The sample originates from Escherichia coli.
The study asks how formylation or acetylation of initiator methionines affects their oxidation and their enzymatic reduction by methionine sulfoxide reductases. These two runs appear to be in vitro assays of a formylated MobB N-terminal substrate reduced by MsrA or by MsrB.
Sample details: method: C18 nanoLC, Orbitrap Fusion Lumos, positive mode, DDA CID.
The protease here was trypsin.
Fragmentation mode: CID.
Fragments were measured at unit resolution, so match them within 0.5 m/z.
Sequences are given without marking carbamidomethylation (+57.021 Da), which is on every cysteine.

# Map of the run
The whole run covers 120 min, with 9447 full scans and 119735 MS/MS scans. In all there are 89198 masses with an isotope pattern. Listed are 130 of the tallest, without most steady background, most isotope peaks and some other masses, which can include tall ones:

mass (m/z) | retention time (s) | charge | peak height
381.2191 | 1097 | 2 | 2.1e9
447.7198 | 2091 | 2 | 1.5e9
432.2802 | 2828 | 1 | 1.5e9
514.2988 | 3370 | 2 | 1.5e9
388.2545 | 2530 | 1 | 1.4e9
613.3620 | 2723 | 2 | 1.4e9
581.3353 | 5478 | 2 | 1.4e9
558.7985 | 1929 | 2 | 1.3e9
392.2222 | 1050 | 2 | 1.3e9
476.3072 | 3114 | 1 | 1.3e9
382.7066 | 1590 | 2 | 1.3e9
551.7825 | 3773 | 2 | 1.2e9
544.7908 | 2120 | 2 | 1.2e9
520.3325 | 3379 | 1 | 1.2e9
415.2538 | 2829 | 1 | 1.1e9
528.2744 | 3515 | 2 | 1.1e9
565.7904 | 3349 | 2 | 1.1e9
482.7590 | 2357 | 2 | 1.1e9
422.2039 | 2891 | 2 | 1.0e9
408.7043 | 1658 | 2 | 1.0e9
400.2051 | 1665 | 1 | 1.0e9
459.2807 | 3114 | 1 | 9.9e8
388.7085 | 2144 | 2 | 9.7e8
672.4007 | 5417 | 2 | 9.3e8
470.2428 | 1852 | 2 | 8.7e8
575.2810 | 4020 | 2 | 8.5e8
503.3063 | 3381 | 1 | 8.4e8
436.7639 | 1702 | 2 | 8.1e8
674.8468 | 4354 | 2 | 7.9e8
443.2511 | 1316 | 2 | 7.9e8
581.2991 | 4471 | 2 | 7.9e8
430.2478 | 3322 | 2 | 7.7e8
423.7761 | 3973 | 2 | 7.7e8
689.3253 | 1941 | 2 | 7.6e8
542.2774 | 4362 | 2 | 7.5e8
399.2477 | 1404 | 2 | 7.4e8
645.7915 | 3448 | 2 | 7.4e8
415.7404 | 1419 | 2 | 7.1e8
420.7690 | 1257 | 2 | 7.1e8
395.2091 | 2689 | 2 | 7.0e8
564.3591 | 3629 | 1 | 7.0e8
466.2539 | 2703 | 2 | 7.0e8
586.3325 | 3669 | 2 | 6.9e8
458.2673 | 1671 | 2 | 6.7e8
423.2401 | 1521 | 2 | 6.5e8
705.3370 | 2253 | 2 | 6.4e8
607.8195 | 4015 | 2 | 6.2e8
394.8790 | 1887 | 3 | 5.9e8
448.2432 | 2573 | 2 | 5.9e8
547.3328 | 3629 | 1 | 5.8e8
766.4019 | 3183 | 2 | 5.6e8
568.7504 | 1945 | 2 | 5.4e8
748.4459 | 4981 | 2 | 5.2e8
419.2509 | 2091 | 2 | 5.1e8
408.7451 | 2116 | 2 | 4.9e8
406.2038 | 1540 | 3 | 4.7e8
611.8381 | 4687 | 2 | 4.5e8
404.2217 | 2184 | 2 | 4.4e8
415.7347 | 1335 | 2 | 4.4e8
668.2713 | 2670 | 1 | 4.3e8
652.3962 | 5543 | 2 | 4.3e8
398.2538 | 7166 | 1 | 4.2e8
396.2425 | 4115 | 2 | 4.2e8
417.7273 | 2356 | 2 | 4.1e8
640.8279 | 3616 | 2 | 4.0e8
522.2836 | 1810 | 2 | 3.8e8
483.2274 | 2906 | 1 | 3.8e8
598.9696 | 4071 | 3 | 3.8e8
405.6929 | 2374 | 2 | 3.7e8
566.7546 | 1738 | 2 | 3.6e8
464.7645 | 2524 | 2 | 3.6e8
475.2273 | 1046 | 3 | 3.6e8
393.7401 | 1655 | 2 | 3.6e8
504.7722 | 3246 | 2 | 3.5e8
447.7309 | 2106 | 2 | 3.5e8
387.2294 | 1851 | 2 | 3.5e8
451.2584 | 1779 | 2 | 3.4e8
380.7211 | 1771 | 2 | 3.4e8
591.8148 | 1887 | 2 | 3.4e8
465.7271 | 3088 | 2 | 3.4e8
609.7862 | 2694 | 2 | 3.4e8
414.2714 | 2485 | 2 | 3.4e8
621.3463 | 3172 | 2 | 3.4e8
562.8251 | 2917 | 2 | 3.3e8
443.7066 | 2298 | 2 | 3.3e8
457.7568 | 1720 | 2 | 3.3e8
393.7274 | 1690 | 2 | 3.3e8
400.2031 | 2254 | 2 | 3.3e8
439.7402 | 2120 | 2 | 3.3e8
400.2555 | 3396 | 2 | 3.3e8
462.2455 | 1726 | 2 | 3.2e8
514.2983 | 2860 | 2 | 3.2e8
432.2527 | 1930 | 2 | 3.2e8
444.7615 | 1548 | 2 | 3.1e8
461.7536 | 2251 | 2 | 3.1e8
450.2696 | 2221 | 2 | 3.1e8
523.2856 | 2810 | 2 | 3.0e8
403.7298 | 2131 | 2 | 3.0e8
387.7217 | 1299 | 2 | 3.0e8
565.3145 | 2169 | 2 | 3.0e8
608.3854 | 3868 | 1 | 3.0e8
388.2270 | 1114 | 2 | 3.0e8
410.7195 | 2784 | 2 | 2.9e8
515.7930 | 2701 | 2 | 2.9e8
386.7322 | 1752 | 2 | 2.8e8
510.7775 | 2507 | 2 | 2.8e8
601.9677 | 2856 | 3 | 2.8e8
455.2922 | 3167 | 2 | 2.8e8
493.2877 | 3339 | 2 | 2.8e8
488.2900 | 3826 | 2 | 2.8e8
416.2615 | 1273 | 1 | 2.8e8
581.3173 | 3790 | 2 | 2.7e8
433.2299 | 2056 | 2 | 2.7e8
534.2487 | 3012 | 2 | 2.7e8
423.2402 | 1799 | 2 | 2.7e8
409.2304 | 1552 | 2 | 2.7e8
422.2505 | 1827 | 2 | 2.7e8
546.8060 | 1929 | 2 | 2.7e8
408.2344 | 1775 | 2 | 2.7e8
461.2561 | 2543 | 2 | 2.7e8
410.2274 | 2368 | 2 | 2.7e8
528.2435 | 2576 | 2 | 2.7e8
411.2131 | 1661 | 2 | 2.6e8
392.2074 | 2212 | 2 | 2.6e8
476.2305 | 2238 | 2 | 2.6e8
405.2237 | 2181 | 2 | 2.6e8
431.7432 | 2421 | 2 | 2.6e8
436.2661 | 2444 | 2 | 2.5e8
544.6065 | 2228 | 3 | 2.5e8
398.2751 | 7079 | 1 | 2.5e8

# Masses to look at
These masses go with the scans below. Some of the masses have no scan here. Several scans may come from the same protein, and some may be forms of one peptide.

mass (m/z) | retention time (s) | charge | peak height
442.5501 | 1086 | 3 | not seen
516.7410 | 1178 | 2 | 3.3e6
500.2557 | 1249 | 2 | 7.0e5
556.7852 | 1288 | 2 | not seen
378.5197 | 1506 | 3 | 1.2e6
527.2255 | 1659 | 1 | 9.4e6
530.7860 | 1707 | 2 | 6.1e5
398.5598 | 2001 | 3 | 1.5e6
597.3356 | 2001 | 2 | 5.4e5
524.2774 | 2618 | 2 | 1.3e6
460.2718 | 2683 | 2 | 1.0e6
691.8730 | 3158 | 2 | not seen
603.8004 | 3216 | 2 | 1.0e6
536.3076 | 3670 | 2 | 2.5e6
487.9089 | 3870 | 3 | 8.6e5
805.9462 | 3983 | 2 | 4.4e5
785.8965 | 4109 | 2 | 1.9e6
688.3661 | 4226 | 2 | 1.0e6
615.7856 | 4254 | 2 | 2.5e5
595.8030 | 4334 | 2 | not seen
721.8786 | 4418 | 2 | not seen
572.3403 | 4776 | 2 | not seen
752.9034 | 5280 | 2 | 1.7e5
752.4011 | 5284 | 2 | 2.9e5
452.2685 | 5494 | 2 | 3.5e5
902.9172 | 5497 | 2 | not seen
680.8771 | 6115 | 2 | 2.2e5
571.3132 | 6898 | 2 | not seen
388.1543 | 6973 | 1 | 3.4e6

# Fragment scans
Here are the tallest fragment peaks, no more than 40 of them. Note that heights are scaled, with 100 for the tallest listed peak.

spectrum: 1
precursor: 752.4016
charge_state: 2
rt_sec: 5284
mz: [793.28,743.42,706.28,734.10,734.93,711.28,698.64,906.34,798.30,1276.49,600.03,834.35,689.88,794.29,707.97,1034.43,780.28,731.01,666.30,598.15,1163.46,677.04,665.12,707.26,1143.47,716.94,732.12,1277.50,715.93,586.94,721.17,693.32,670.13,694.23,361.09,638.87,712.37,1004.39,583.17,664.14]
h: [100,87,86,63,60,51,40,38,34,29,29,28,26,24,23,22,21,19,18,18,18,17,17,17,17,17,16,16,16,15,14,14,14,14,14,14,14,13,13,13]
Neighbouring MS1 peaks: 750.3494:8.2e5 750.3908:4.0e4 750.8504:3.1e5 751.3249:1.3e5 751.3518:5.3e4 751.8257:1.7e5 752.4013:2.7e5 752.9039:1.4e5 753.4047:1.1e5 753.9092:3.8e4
Proposed peptide: VQIEQLSPTFWR (almost certain)
Matched peaks: [(793.28, "y6"), (743.42, "precursor-H2O 2+"), (706.28, "y5"), (711.28, "b6"), (906.34, "y7"), (798.30, "b7"), (1276.49, "y10"), (794.29, "y6 13C"), (1034.43, "y8"), (780.28, "b7-H2O"), (598.15, "b5"), (1163.46, "y9"), (707.26, "y5 13C"), (1143.47, "b10"), (1277.50, "y10 13C"), (693.32, "b6-H2O"), (361.09, "y2"), (638.87, "y10 2+"), (712.37, "b6 13C")]

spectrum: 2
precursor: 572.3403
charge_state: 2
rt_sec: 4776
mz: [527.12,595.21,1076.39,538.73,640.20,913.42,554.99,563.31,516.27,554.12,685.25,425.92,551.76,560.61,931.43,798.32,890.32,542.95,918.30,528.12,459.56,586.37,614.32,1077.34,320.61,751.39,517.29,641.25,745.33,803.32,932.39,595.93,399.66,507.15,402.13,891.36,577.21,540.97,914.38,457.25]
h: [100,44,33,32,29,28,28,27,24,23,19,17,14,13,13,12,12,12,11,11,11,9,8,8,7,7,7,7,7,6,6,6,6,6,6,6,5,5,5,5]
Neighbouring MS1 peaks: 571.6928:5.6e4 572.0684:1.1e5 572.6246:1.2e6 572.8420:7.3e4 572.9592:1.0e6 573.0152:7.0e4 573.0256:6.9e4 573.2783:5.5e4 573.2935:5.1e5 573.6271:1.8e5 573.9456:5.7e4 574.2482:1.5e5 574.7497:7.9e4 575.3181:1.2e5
Proposed peptide: VLSVDLGALTR (highly likely)
Matched peaks: [(913.42, "y9-H2O"), (563.31, "precursor-H2O 2+"), (931.43, "y9"), (745.33, "y7"), (932.39, "y9 13C"), (914.38, "y9-H2O 13C"), (457.25, "y9-H2O 2+")]

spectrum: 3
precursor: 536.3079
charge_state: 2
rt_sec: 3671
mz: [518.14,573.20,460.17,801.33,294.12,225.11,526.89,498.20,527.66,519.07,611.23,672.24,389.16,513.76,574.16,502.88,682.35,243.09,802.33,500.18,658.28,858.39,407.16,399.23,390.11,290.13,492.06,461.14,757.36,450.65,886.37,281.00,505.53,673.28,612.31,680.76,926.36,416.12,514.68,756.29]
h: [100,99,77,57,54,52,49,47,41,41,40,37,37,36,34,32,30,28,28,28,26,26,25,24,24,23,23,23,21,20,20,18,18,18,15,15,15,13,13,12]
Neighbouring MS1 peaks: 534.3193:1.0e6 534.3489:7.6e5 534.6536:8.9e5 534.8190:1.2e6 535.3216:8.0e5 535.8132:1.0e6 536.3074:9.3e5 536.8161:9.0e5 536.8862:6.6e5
Proposed peptide: LGVEVIAVDR as its M+1 isotope (highly likely)
Matched peaks: [(573.20, "y5"), (460.17, "y4"), (801.33, "y7"), (526.89, "precursor-H2O 2+"), (498.20, "b5"), (611.23, "b6"), (672.24, "y6"), (389.16, "y3"), (574.16, "y5 13C"), (682.35, "b7"), (802.33, "y7 13C"), (399.23, "b4"), (290.13, "y2"), (461.14, "y4 13C"), (450.65, "y8 2+"), (673.28, "y6 13C"), (612.31, "b6 13C")]

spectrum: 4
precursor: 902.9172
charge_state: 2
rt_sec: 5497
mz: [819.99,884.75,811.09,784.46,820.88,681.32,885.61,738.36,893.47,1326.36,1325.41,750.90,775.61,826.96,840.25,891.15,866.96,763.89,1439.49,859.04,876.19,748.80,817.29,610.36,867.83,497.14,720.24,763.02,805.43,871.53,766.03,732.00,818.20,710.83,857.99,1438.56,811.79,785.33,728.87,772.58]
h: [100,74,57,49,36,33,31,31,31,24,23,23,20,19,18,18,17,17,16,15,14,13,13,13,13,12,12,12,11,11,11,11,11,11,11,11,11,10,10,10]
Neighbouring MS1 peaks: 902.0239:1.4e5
Proposed peptide: unknown

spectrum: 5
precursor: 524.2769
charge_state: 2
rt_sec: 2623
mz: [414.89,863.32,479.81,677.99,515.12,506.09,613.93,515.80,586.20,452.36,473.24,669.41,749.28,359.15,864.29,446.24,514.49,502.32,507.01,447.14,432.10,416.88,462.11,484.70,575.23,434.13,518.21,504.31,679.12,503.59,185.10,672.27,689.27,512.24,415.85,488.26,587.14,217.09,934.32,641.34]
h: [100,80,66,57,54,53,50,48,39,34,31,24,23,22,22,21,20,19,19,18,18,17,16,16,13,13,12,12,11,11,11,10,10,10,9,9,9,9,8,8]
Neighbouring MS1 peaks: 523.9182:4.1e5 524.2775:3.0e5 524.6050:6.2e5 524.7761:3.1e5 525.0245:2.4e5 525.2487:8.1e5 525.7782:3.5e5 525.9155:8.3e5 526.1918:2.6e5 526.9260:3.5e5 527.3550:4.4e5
Proposed peptide: LANYLNPDK (almost certain)
Matched peaks: [(863.32, "y7"), (515.12, "precursor-H2O 2+"), (586.20, "y5"), (473.24, "y4"), (749.28, "y6"), (359.15, "y3"), (864.29, "y7 13C"), (432.10, "y7 2+"), (462.11, "b4"), (575.23, "b5"), (434.13, "a4"), (185.10, "b2"), (672.27, "b6-NH3"), (689.27, "b6"), (587.14, "y5 13C"), (934.32, "y8")]

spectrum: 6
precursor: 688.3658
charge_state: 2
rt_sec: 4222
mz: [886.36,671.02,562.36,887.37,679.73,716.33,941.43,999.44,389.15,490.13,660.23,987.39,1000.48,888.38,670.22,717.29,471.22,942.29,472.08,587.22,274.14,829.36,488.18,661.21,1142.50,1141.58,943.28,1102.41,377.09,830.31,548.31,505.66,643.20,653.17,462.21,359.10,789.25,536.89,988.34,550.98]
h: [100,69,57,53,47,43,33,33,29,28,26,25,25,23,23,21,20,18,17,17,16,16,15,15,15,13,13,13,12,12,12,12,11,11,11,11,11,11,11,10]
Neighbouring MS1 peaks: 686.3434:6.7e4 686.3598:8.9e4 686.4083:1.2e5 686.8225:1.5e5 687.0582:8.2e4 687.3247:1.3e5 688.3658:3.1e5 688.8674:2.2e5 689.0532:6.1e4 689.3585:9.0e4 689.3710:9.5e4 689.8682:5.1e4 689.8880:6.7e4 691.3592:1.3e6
Proposed peptide: SM(+15.99)AALGIEVVDVR (almost certain)
Matched peaks: [(886.36, "y8"), (562.36, "y11-H2O 2+"), (887.37, "y8 13C"), (679.73, "precursor-H2O 2+"), (716.33, "y6"), (999.44, "y9"), (389.15, "y3"), (490.13, "b5"), (660.23, "b7"), (987.39, "b10"), (1000.48, "y9 13C"), (888.38, "b9"), (717.29, "y6 13C"), (471.22, "y4-NH3"), (587.22, "y5"), (274.14, "y2"), (829.36, "y7"), (488.18, "y4"), (661.21, "b7 13C"), (1141.58, "y11"), (1102.41, "b11"), (377.09, "b4"), (462.21, "a5"), (359.10, "b4-H2O or y6 2+"), (789.25, "b8"), (988.34, "b10 13C")]

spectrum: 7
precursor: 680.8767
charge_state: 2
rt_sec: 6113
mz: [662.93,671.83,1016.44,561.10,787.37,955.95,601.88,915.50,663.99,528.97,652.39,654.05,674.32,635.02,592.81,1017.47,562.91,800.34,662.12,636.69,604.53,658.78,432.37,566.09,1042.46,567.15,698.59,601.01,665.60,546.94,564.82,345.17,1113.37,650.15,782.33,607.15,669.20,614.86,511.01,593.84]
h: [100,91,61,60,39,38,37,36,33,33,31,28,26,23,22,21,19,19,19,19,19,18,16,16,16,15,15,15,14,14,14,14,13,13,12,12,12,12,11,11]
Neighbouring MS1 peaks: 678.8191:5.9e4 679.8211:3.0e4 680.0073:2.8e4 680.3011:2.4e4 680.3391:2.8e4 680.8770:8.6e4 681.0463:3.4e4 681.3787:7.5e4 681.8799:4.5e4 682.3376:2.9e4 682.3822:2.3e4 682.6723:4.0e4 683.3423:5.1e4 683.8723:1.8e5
Proposed peptide: TGWTQLIELATK (almost certain)
Matched peaks: [(671.83, "precursor-H2O 2+"), (1016.44, "y9"), (561.10, "y5"), (787.37, "y7"), (601.88, "y10 2+"), (915.50, "y8"), (674.32, "y6"), (1017.47, "y9 13C"), (800.34, "b7"), (1042.46, "b9"), (345.17, "b3"), (1113.37, "b10"), (782.33, "b7-H2O"), (669.20, "b6-H2O")]

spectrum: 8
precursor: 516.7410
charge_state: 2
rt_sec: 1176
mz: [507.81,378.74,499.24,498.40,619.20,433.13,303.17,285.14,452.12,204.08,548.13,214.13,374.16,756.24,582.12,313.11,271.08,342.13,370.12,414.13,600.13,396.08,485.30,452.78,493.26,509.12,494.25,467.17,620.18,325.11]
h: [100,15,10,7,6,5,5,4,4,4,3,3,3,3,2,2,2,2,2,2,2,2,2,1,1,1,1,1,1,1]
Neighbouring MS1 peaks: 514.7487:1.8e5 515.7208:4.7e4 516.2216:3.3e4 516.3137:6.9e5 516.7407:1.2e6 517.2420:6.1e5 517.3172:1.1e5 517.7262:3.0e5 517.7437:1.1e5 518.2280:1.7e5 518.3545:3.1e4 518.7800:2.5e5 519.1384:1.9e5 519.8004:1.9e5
Proposed peptide: EFHADAGSAK (almost certain)
Matched peaks: [(507.81, "precursor-H2O 2+"), (378.74, "y8 2+"), (619.20, "y7"), (433.13, "y5"), (452.12, "y9 2+"), (548.13, "y6"), (756.24, "y8"), (582.12, "b5-H2O"), (414.13, "b3"), (600.13, "b5"), (396.08, "b3-H2O"), (620.18, "y7 13C")]

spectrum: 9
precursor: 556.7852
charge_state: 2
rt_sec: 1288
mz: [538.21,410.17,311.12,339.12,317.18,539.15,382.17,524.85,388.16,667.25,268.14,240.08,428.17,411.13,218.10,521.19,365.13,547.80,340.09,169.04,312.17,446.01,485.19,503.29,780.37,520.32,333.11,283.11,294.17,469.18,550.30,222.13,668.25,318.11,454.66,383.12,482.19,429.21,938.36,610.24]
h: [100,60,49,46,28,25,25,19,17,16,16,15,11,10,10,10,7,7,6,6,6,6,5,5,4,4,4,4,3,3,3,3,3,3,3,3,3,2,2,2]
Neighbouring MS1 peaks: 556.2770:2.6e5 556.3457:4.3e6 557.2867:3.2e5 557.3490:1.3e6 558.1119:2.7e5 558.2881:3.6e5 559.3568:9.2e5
Proposed peptide: GM(+15.99)QIGGAAVHR (almost certain)
Matched peaks: [(667.25, "y7"), (428.17, "b4-H2O"), (547.80, "precursor-H2O 2+"), (446.01, "b4"), (485.19, "b5-H2O"), (503.29, "b5"), (780.37, "y8"), (333.11, "b3"), (294.17, "y2-H2O"), (668.25, "y7 13C"), (454.66, "y9 2+"), (482.19, "y4"), (938.36, "b10"), (610.24, "y6")]

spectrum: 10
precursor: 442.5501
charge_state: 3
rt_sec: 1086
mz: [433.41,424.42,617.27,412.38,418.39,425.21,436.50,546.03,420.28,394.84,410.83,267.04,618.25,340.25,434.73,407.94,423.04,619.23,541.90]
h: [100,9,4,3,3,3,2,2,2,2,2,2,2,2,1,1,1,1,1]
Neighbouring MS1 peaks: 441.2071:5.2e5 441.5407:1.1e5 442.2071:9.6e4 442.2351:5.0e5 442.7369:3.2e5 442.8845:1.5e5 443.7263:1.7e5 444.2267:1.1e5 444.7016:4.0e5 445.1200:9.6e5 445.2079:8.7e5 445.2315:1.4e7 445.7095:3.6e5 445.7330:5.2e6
Proposed peptide: HREFHADAGSAK (more likely than not)
Matched peaks: [(433.41, "y5"), (436.50, "precursor-H2O 3+")]

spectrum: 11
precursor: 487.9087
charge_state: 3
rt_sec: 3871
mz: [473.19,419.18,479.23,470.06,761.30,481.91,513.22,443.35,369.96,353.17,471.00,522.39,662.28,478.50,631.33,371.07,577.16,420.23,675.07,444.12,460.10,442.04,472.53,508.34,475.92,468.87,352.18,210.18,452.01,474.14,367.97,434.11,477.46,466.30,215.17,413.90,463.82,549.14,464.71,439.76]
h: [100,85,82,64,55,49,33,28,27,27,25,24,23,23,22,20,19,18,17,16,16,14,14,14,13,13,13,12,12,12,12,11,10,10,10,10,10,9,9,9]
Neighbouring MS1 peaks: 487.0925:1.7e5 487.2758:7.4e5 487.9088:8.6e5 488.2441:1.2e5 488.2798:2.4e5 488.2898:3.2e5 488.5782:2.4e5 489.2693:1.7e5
Proposed peptide: LSVHFGDESAPFR (almost certain)
Matched peaks: [(419.18, "y3"), (481.91, "precursor-H2O 3+"), (513.22, "y9 2+"), (443.35, "b8 2+"), (522.39, "b10 2+"), (631.33, "y11 2+"), (577.16, "y5"), (420.23, "y3 13C"), (675.07, "y12 2+"), (439.76, "y8 2+")]

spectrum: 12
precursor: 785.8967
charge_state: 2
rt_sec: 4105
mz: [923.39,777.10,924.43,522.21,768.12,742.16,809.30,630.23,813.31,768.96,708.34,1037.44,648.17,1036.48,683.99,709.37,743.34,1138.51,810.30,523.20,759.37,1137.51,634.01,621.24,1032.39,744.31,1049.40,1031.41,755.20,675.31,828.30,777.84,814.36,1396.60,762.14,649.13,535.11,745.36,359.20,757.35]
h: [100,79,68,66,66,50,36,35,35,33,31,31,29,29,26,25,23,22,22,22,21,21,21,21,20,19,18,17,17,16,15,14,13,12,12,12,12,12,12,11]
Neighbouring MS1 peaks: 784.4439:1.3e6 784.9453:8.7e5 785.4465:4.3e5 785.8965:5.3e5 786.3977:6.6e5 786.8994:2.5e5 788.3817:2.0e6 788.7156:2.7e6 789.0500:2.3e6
Proposed peptide: GFGGDTLNTSVYIAR (almost certain)
Matched peaks: [(923.39, "y8"), (777.10, "precursor-H2O 2+"), (924.43, "y8 13C"), (522.21, "y4"), (809.30, "y7"), (630.23, "b7-H2O"), (708.34, "y6"), (648.17, "b7"), (1036.48, "y9"), (683.99, "y13 2+"), (810.30, "y7 13C"), (523.20, "y4 13C"), (1137.51, "y10"), (621.24, "y5"), (1032.39, "b11-NH3"), (1049.40, "b11"), (1031.41, "b11-H2O"), (777.84, "precursor-NH3 2+"), (1396.60, "b14"), (762.14, "b8"), (649.13, "b7 13C"), (535.11, "b6"), (359.20, "y3"), (757.35, "y14 2+")]

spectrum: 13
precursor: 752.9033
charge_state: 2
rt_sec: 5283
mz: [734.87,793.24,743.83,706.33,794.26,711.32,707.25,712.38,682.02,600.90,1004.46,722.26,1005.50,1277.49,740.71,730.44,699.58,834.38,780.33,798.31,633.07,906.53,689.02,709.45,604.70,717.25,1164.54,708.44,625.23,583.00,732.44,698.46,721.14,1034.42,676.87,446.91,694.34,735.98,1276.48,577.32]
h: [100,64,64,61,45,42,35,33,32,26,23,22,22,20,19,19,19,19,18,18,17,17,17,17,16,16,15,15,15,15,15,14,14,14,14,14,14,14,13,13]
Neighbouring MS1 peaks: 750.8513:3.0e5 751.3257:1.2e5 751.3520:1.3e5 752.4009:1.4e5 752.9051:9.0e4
Proposed peptide: VQIEQLSPTFWR as its M+1 isotope (highly likely)
Matched peaks: [(793.24, "y6"), (706.33, "y5"), (711.32, "b6"), (707.25, "y5 13C"), (780.33, "b7-H2O"), (798.31, "b7"), (906.53, "y7"), (1034.42, "y8"), (694.34, "b6-NH3"), (1276.48, "y10")]

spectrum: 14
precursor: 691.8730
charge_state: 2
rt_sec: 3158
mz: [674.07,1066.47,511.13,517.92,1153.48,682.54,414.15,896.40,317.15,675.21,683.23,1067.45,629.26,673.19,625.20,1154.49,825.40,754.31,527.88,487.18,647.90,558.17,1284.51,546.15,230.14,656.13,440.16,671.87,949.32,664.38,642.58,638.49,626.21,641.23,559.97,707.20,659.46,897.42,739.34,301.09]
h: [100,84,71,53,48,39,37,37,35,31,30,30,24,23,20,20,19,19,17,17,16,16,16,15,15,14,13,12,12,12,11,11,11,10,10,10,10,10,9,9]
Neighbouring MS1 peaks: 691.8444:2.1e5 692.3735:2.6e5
Proposed peptide: RLDNAALAAGISPN (almost certain)
Matched peaks: [(1066.47, "b11"), (1153.48, "b12"), (682.54, "precursor-H2O 2+"), (896.40, "b9"), (317.15, "y3"), (1067.45, "b11 13C"), (629.26, "y7"), (1154.49, "b12 13C"), (825.40, "b8"), (754.31, "b7"), (487.18, "y5"), (558.17, "y6"), (230.14, "y2"), (641.23, "b6"), (897.42, "b9 13C")]

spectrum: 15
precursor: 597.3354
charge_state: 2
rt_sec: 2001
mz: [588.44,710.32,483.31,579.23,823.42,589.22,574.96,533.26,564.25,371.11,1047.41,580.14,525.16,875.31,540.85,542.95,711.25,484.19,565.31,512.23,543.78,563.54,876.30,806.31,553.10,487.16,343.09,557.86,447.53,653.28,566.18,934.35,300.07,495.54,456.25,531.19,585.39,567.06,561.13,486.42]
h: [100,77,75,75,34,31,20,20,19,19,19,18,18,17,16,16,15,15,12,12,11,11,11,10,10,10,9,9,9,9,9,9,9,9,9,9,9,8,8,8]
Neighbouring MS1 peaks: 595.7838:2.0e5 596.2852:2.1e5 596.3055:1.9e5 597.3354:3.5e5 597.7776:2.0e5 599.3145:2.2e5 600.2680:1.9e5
Proposed peptide: LDAALGQHQIK (almost certain)
Matched peaks: [(588.44, "precursor-H2O 2+"), (710.32, "y6"), (483.31, "y9 2+"), (823.42, "y7"), (371.11, "b4"), (1047.41, "b10"), (525.16, "y4"), (540.85, "y10 2+"), (711.25, "y6 13C"), (806.31, "b8"), (343.09, "a4"), (653.28, "y5"), (934.35, "b9"), (300.07, "b3")]

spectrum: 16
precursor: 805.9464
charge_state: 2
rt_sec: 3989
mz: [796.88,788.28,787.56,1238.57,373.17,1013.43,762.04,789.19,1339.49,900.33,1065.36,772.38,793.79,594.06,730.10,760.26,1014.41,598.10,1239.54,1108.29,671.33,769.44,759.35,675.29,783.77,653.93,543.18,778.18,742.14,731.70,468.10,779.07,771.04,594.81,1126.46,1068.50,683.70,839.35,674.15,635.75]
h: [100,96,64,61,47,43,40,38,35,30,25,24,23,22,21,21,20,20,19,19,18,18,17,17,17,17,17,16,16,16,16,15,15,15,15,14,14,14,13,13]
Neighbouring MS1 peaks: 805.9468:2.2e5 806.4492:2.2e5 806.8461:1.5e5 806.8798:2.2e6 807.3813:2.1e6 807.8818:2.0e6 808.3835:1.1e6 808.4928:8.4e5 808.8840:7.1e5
Proposed peptide: QGEVAILQTQGLTPR (almost certain)
Matched peaks: [(796.88, "precursor-H2O 2+"), (1238.57, "b12"), (373.17, "y3"), (1013.43, "y9"), (1339.49, "b13"), (900.33, "y8"), (772.38, "y7"), (1014.41, "y9 13C"), (598.10, "b6"), (1239.54, "b12 13C"), (671.33, "y6"), (543.18, "y5"), (742.14, "y14 2+"), (468.10, "b5-NH3"), (1126.46, "y10"), (1068.50, "b10"), (839.35, "b8")]

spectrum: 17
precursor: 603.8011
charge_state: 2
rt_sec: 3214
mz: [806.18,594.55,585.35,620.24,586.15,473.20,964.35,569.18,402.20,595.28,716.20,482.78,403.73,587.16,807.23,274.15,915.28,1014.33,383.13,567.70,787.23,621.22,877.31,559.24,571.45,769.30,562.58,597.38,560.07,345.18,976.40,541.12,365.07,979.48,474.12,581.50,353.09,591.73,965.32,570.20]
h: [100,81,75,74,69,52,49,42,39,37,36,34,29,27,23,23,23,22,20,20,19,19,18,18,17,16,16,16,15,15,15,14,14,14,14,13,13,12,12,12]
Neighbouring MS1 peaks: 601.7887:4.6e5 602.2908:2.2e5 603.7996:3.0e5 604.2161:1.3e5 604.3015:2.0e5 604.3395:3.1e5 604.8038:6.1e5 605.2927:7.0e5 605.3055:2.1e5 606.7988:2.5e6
Proposed peptide: ELSAWM(+15.99)AGAVR (almost certain)
Matched peaks: [(806.18, "y7"), (594.55, "precursor-H2O 2+"), (620.24, "y6"), (473.20, "y5"), (964.35, "y9"), (569.18, "b5-H2O"), (402.20, "y4"), (716.20, "b6-H2O"), (482.78, "y9 2+"), (403.73, "y7 2+"), (807.23, "y7 13C"), (274.15, "y2"), (915.28, "b9-H2O"), (1014.33, "b10-H2O"), (383.13, "b4-H2O"), (787.23, "b7-H2O"), (621.22, "y6 13C"), (877.31, "y8"), (559.24, "a5"), (345.18, "y3"), (474.12, "y5 13C"), (965.32, "y9 13C"), (570.20, "b5-H2O 13C")]

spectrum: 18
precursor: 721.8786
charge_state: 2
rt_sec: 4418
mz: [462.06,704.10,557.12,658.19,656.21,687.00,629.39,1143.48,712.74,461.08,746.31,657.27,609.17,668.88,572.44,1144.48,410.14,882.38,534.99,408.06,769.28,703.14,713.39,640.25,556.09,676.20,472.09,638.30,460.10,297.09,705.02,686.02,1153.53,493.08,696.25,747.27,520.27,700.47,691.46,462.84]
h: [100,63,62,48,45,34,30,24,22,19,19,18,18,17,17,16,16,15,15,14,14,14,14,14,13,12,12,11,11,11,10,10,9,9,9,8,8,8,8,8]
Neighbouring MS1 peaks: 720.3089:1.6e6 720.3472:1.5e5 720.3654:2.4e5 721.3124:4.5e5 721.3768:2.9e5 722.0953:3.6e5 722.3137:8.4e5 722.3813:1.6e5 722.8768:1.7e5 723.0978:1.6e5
Proposed peptide: ALNPNWPEPYIK as its M+1 isotope (more likely than not)
Matched peaks: [(629.39, "y10 2+"), (1143.48, "y9"), (746.31, "y6"), (572.44, "y9 2+"), (1144.48, "y9 13C"), (686.02, "y11 2+"), (493.08, "b5-NH3"), (696.25, "b6"), (747.27, "y6 13C"), (520.27, "y4")]

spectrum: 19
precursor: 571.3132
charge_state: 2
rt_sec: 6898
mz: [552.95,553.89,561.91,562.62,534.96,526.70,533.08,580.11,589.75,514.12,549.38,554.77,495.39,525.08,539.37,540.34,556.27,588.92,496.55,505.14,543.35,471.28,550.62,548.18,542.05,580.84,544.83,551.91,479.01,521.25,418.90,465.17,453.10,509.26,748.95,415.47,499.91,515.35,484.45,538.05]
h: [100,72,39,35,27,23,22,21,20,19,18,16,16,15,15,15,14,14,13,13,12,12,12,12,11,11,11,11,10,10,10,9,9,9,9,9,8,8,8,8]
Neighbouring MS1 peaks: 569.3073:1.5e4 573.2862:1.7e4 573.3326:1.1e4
Proposed peptide: unidentified

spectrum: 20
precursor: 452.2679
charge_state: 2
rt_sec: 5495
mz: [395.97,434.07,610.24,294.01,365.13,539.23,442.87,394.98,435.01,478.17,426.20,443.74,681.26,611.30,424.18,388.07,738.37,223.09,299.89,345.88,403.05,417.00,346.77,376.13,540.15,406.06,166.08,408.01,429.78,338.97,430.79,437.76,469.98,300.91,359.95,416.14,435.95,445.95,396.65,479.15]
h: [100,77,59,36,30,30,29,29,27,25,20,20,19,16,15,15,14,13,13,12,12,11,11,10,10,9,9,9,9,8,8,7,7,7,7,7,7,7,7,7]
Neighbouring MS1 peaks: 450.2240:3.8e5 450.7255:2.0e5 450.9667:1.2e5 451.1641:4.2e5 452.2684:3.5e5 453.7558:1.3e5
Proposed peptide: ILAQLAAGF (almost certain)
Matched peaks: [(610.24, "b6"), (294.01, "y3"), (365.13, "y4"), (539.23, "b5"), (478.17, "y5"), (426.20, "b4"), (681.26, "b7"), (611.30, "b6 13C"), (738.37, "b8"), (223.09, "y2"), (540.15, "b5 13C"), (166.08, "y1"), (479.15, "y5 13C")]

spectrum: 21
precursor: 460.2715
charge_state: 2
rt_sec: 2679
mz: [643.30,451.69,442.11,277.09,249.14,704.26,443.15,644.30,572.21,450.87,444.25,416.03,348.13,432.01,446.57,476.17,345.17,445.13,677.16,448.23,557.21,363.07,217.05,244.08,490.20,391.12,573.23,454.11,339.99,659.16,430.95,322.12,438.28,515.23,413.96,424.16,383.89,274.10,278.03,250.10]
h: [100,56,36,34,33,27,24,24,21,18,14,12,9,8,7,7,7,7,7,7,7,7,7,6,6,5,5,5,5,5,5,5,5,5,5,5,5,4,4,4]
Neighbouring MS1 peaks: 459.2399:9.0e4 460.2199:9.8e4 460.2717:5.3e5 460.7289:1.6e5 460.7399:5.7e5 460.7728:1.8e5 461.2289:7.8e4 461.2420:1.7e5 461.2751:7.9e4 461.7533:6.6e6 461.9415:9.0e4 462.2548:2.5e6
Proposed peptide: LYAGAGIVR (almost certain)
Matched peaks: [(643.30, "y7"), (451.69, "precursor-H2O 2+"), (277.09, "b2"), (249.14, "a2"), (644.30, "y7 13C"), (572.21, "y6"), (444.25, "y4"), (348.13, "b3"), (476.17, "b5"), (448.23, "a5"), (573.23, "y6 13C"), (322.12, "y7 2+"), (274.10, "y2")]

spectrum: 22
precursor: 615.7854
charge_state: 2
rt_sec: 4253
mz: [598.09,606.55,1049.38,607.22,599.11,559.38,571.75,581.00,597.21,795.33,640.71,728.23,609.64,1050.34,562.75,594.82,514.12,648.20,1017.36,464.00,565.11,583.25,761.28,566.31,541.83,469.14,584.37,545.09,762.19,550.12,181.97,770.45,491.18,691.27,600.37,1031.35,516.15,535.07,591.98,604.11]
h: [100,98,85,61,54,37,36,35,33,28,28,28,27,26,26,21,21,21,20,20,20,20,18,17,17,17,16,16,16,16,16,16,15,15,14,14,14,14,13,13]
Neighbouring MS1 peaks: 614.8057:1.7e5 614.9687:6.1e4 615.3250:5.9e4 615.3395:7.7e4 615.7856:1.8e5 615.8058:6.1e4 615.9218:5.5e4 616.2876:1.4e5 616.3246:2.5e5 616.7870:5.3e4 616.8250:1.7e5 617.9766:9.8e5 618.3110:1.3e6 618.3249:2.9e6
Compared with scan 12, the neutral mass is about 340.22 Da lighter. Shared peaks include that scan's b6, b7 and b11. Shifted by that mass: that scan's y4 to 181.97 (y1 here), y7 to 469.14 (y4 here), y8 to 583.25 (y5 here).
Proposed peptide: GFGGDTLNTSVY (more likely than not)
Matched peaks: [(606.55, "precursor-H2O 2+"), (1049.38, "b11"), (1050.34, "b11 13C"), (648.20, "b7"), (565.11, "y5-H2O"), (583.25, "y5"), (469.14, "y4"), (181.97, "y1"), (1031.35, "b11-H2O"), (535.07, "b6")]

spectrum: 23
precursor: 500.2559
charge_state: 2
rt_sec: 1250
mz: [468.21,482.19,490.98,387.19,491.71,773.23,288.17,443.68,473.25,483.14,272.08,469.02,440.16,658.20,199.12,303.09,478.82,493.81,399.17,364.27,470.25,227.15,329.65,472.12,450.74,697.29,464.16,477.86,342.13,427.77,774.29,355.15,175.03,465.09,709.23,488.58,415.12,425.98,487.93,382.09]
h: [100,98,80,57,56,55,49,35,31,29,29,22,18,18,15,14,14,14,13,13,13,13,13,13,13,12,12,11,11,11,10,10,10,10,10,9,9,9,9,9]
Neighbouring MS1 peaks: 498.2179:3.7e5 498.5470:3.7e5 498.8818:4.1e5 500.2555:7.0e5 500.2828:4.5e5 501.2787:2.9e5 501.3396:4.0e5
Proposed peptide: LLDAM(+15.99)HQR (almost certain)
Matched peaks: [(490.98, "precursor-H2O 2+"), (387.19, "y6 2+"), (773.23, "y6"), (443.68, "y7 2+"), (440.16, "y3"), (658.20, "y5"), (199.12, "a2"), (303.09, "y2"), (227.15, "b2"), (329.65, "y5 2+"), (697.29, "b6"), (342.13, "b3"), (774.29, "y6 13C"), (175.03, "y1")]

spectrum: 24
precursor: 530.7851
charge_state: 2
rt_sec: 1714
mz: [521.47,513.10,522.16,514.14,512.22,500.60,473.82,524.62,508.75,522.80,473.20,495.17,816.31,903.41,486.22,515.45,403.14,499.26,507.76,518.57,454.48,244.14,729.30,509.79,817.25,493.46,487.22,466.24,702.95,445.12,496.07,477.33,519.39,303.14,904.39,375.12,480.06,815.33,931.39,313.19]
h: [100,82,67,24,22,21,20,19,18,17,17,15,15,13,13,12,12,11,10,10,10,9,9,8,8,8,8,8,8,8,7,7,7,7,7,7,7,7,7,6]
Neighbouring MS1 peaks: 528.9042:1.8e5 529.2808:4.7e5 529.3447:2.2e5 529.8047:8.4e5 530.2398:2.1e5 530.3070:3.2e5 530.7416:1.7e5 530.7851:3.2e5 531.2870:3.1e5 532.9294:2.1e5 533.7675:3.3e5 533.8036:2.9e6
Proposed peptide: unassigned

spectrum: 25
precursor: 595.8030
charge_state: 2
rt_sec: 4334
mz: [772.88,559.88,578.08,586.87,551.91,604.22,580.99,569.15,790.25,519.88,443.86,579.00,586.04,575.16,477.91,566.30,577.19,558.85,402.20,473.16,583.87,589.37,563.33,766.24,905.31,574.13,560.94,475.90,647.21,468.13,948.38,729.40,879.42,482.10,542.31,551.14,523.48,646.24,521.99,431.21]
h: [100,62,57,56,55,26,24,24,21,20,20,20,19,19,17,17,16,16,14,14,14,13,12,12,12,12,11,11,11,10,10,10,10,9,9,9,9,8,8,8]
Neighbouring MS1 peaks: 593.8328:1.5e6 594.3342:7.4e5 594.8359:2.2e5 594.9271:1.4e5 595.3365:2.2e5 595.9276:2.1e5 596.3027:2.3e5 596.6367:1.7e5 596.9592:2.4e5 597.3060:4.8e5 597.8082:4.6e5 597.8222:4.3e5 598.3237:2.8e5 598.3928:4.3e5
Against scan 17, the neutral mass is about 16.00 Da lighter. Shared peaks include that scan's y4 and y5. Moved by the same mass: scan 17's y6 to 604.22, y7 to 790.25, y9 to 948.38.
Proposed peptide: ELSAWMAGAVR (almost certain)
Matched peaks: [(586.87, "precursor-H2O 2+"), (604.22, "y6"), (569.15, "b5-H2O"), (790.25, "y7"), (402.20, "y4"), (473.16, "y5"), (948.38, "y9"), (431.21, "y8 2+")]

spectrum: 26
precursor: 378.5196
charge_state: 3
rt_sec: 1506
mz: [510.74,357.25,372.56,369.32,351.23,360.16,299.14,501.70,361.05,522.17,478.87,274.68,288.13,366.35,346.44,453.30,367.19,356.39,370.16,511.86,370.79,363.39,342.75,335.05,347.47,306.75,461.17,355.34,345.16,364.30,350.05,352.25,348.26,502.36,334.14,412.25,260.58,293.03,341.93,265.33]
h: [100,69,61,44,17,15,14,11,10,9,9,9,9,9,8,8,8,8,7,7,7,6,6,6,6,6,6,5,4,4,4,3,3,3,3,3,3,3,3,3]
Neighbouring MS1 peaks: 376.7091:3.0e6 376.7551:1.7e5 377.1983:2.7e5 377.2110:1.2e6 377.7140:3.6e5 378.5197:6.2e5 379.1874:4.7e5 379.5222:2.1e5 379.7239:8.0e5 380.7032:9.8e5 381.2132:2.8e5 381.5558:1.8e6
Proposed peptide: IDHVM(+15.99)SM(+15.99)LR (almost certain)
Matched peaks: [(510.74, "y8 2+"), (372.56, "precursor-H2O 3+"), (522.17, "y4"), (288.13, "y2"), (453.30, "y7 2+")]

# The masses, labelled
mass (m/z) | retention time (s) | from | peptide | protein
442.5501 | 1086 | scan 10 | HREFHADAGSAK (uncertain) | htpX, if the peptide is right
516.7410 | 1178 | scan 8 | EFHADAGSAK | htpX
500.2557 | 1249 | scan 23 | LLDAM(+15.99)HQR | malQ
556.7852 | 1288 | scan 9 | GM(+15.99)QIGGAAVHR | murB
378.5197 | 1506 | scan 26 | IDHVM(+15.99)SM(+15.99)LR | malQ
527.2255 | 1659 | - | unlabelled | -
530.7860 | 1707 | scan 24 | unlabelled | -
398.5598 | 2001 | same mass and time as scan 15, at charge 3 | LDAALGQHQIK | rnhA
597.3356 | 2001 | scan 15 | LDAALGQHQIK | rnhA
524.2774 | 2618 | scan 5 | LANYLNPDK | lplA
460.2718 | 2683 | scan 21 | LYAGAGIVR | menF
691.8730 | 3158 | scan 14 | RLDNAALAAGISPN | malQ
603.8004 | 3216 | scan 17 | ELSAWM(+15.99)AGAVR | lplA
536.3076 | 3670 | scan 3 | LGVEVIAVDR as its M+1 isotope | purT
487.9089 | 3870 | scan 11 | LSVHFGDESAPFR | dppD
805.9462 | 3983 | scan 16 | QGEVAILQTQGLTPR | lolC
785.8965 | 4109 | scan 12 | GFGGDTLNTSVYIAR | kdgK
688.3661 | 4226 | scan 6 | SM(+15.99)AALGIEVVDVR | hflC
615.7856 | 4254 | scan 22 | GFGGDTLNTSVY (uncertain) | kdgK, if the peptide is right
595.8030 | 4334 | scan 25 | ELSAWMAGAVR | lplA
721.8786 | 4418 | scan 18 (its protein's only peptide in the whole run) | ALNPNWPEPYIK as its M+1 isotope (uncertain) | cohE, if the peptide is right (rests on one peptide)
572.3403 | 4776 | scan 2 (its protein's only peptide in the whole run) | VLSVDLGALTR | marR (rests on one peptide)
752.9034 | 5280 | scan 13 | VQIEQLSPTFWR as its M+1 isotope | kup
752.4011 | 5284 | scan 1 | VQIEQLSPTFWR | kup
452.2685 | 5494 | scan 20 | ILAQLAAGF | htpX
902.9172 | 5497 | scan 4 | unlabelled | -
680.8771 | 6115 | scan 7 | TGWTQLIELATK | menF
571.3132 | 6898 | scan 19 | unlabelled | -
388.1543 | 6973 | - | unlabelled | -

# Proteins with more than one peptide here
- Scans 5, 17 and 25: 2 peptides of Lipoate-protein ligase A (lplA, P32099). These scans cover residues 162-170 and 328-338 of its 338 residues.
- Scans 7 and 21: 2 peptides of Isochorismate synthase MenF (menF, P38051). These scans cover residues 170-181 and 398-406 of its 431 residues.
- Scans 8 and 20: 2 peptides of Protease HtpX (htpX, P65813). These scans cover residues 169-177 and 222-231 of its 293 residues. Scan 10 may belong here too.
- Scans 14, 23 and 26: 3 peptides of 4-alpha-glucanotransferase (malQ, P15977). These scans cover residues 5-18, 37-44 and 447-455 of its 694 residues.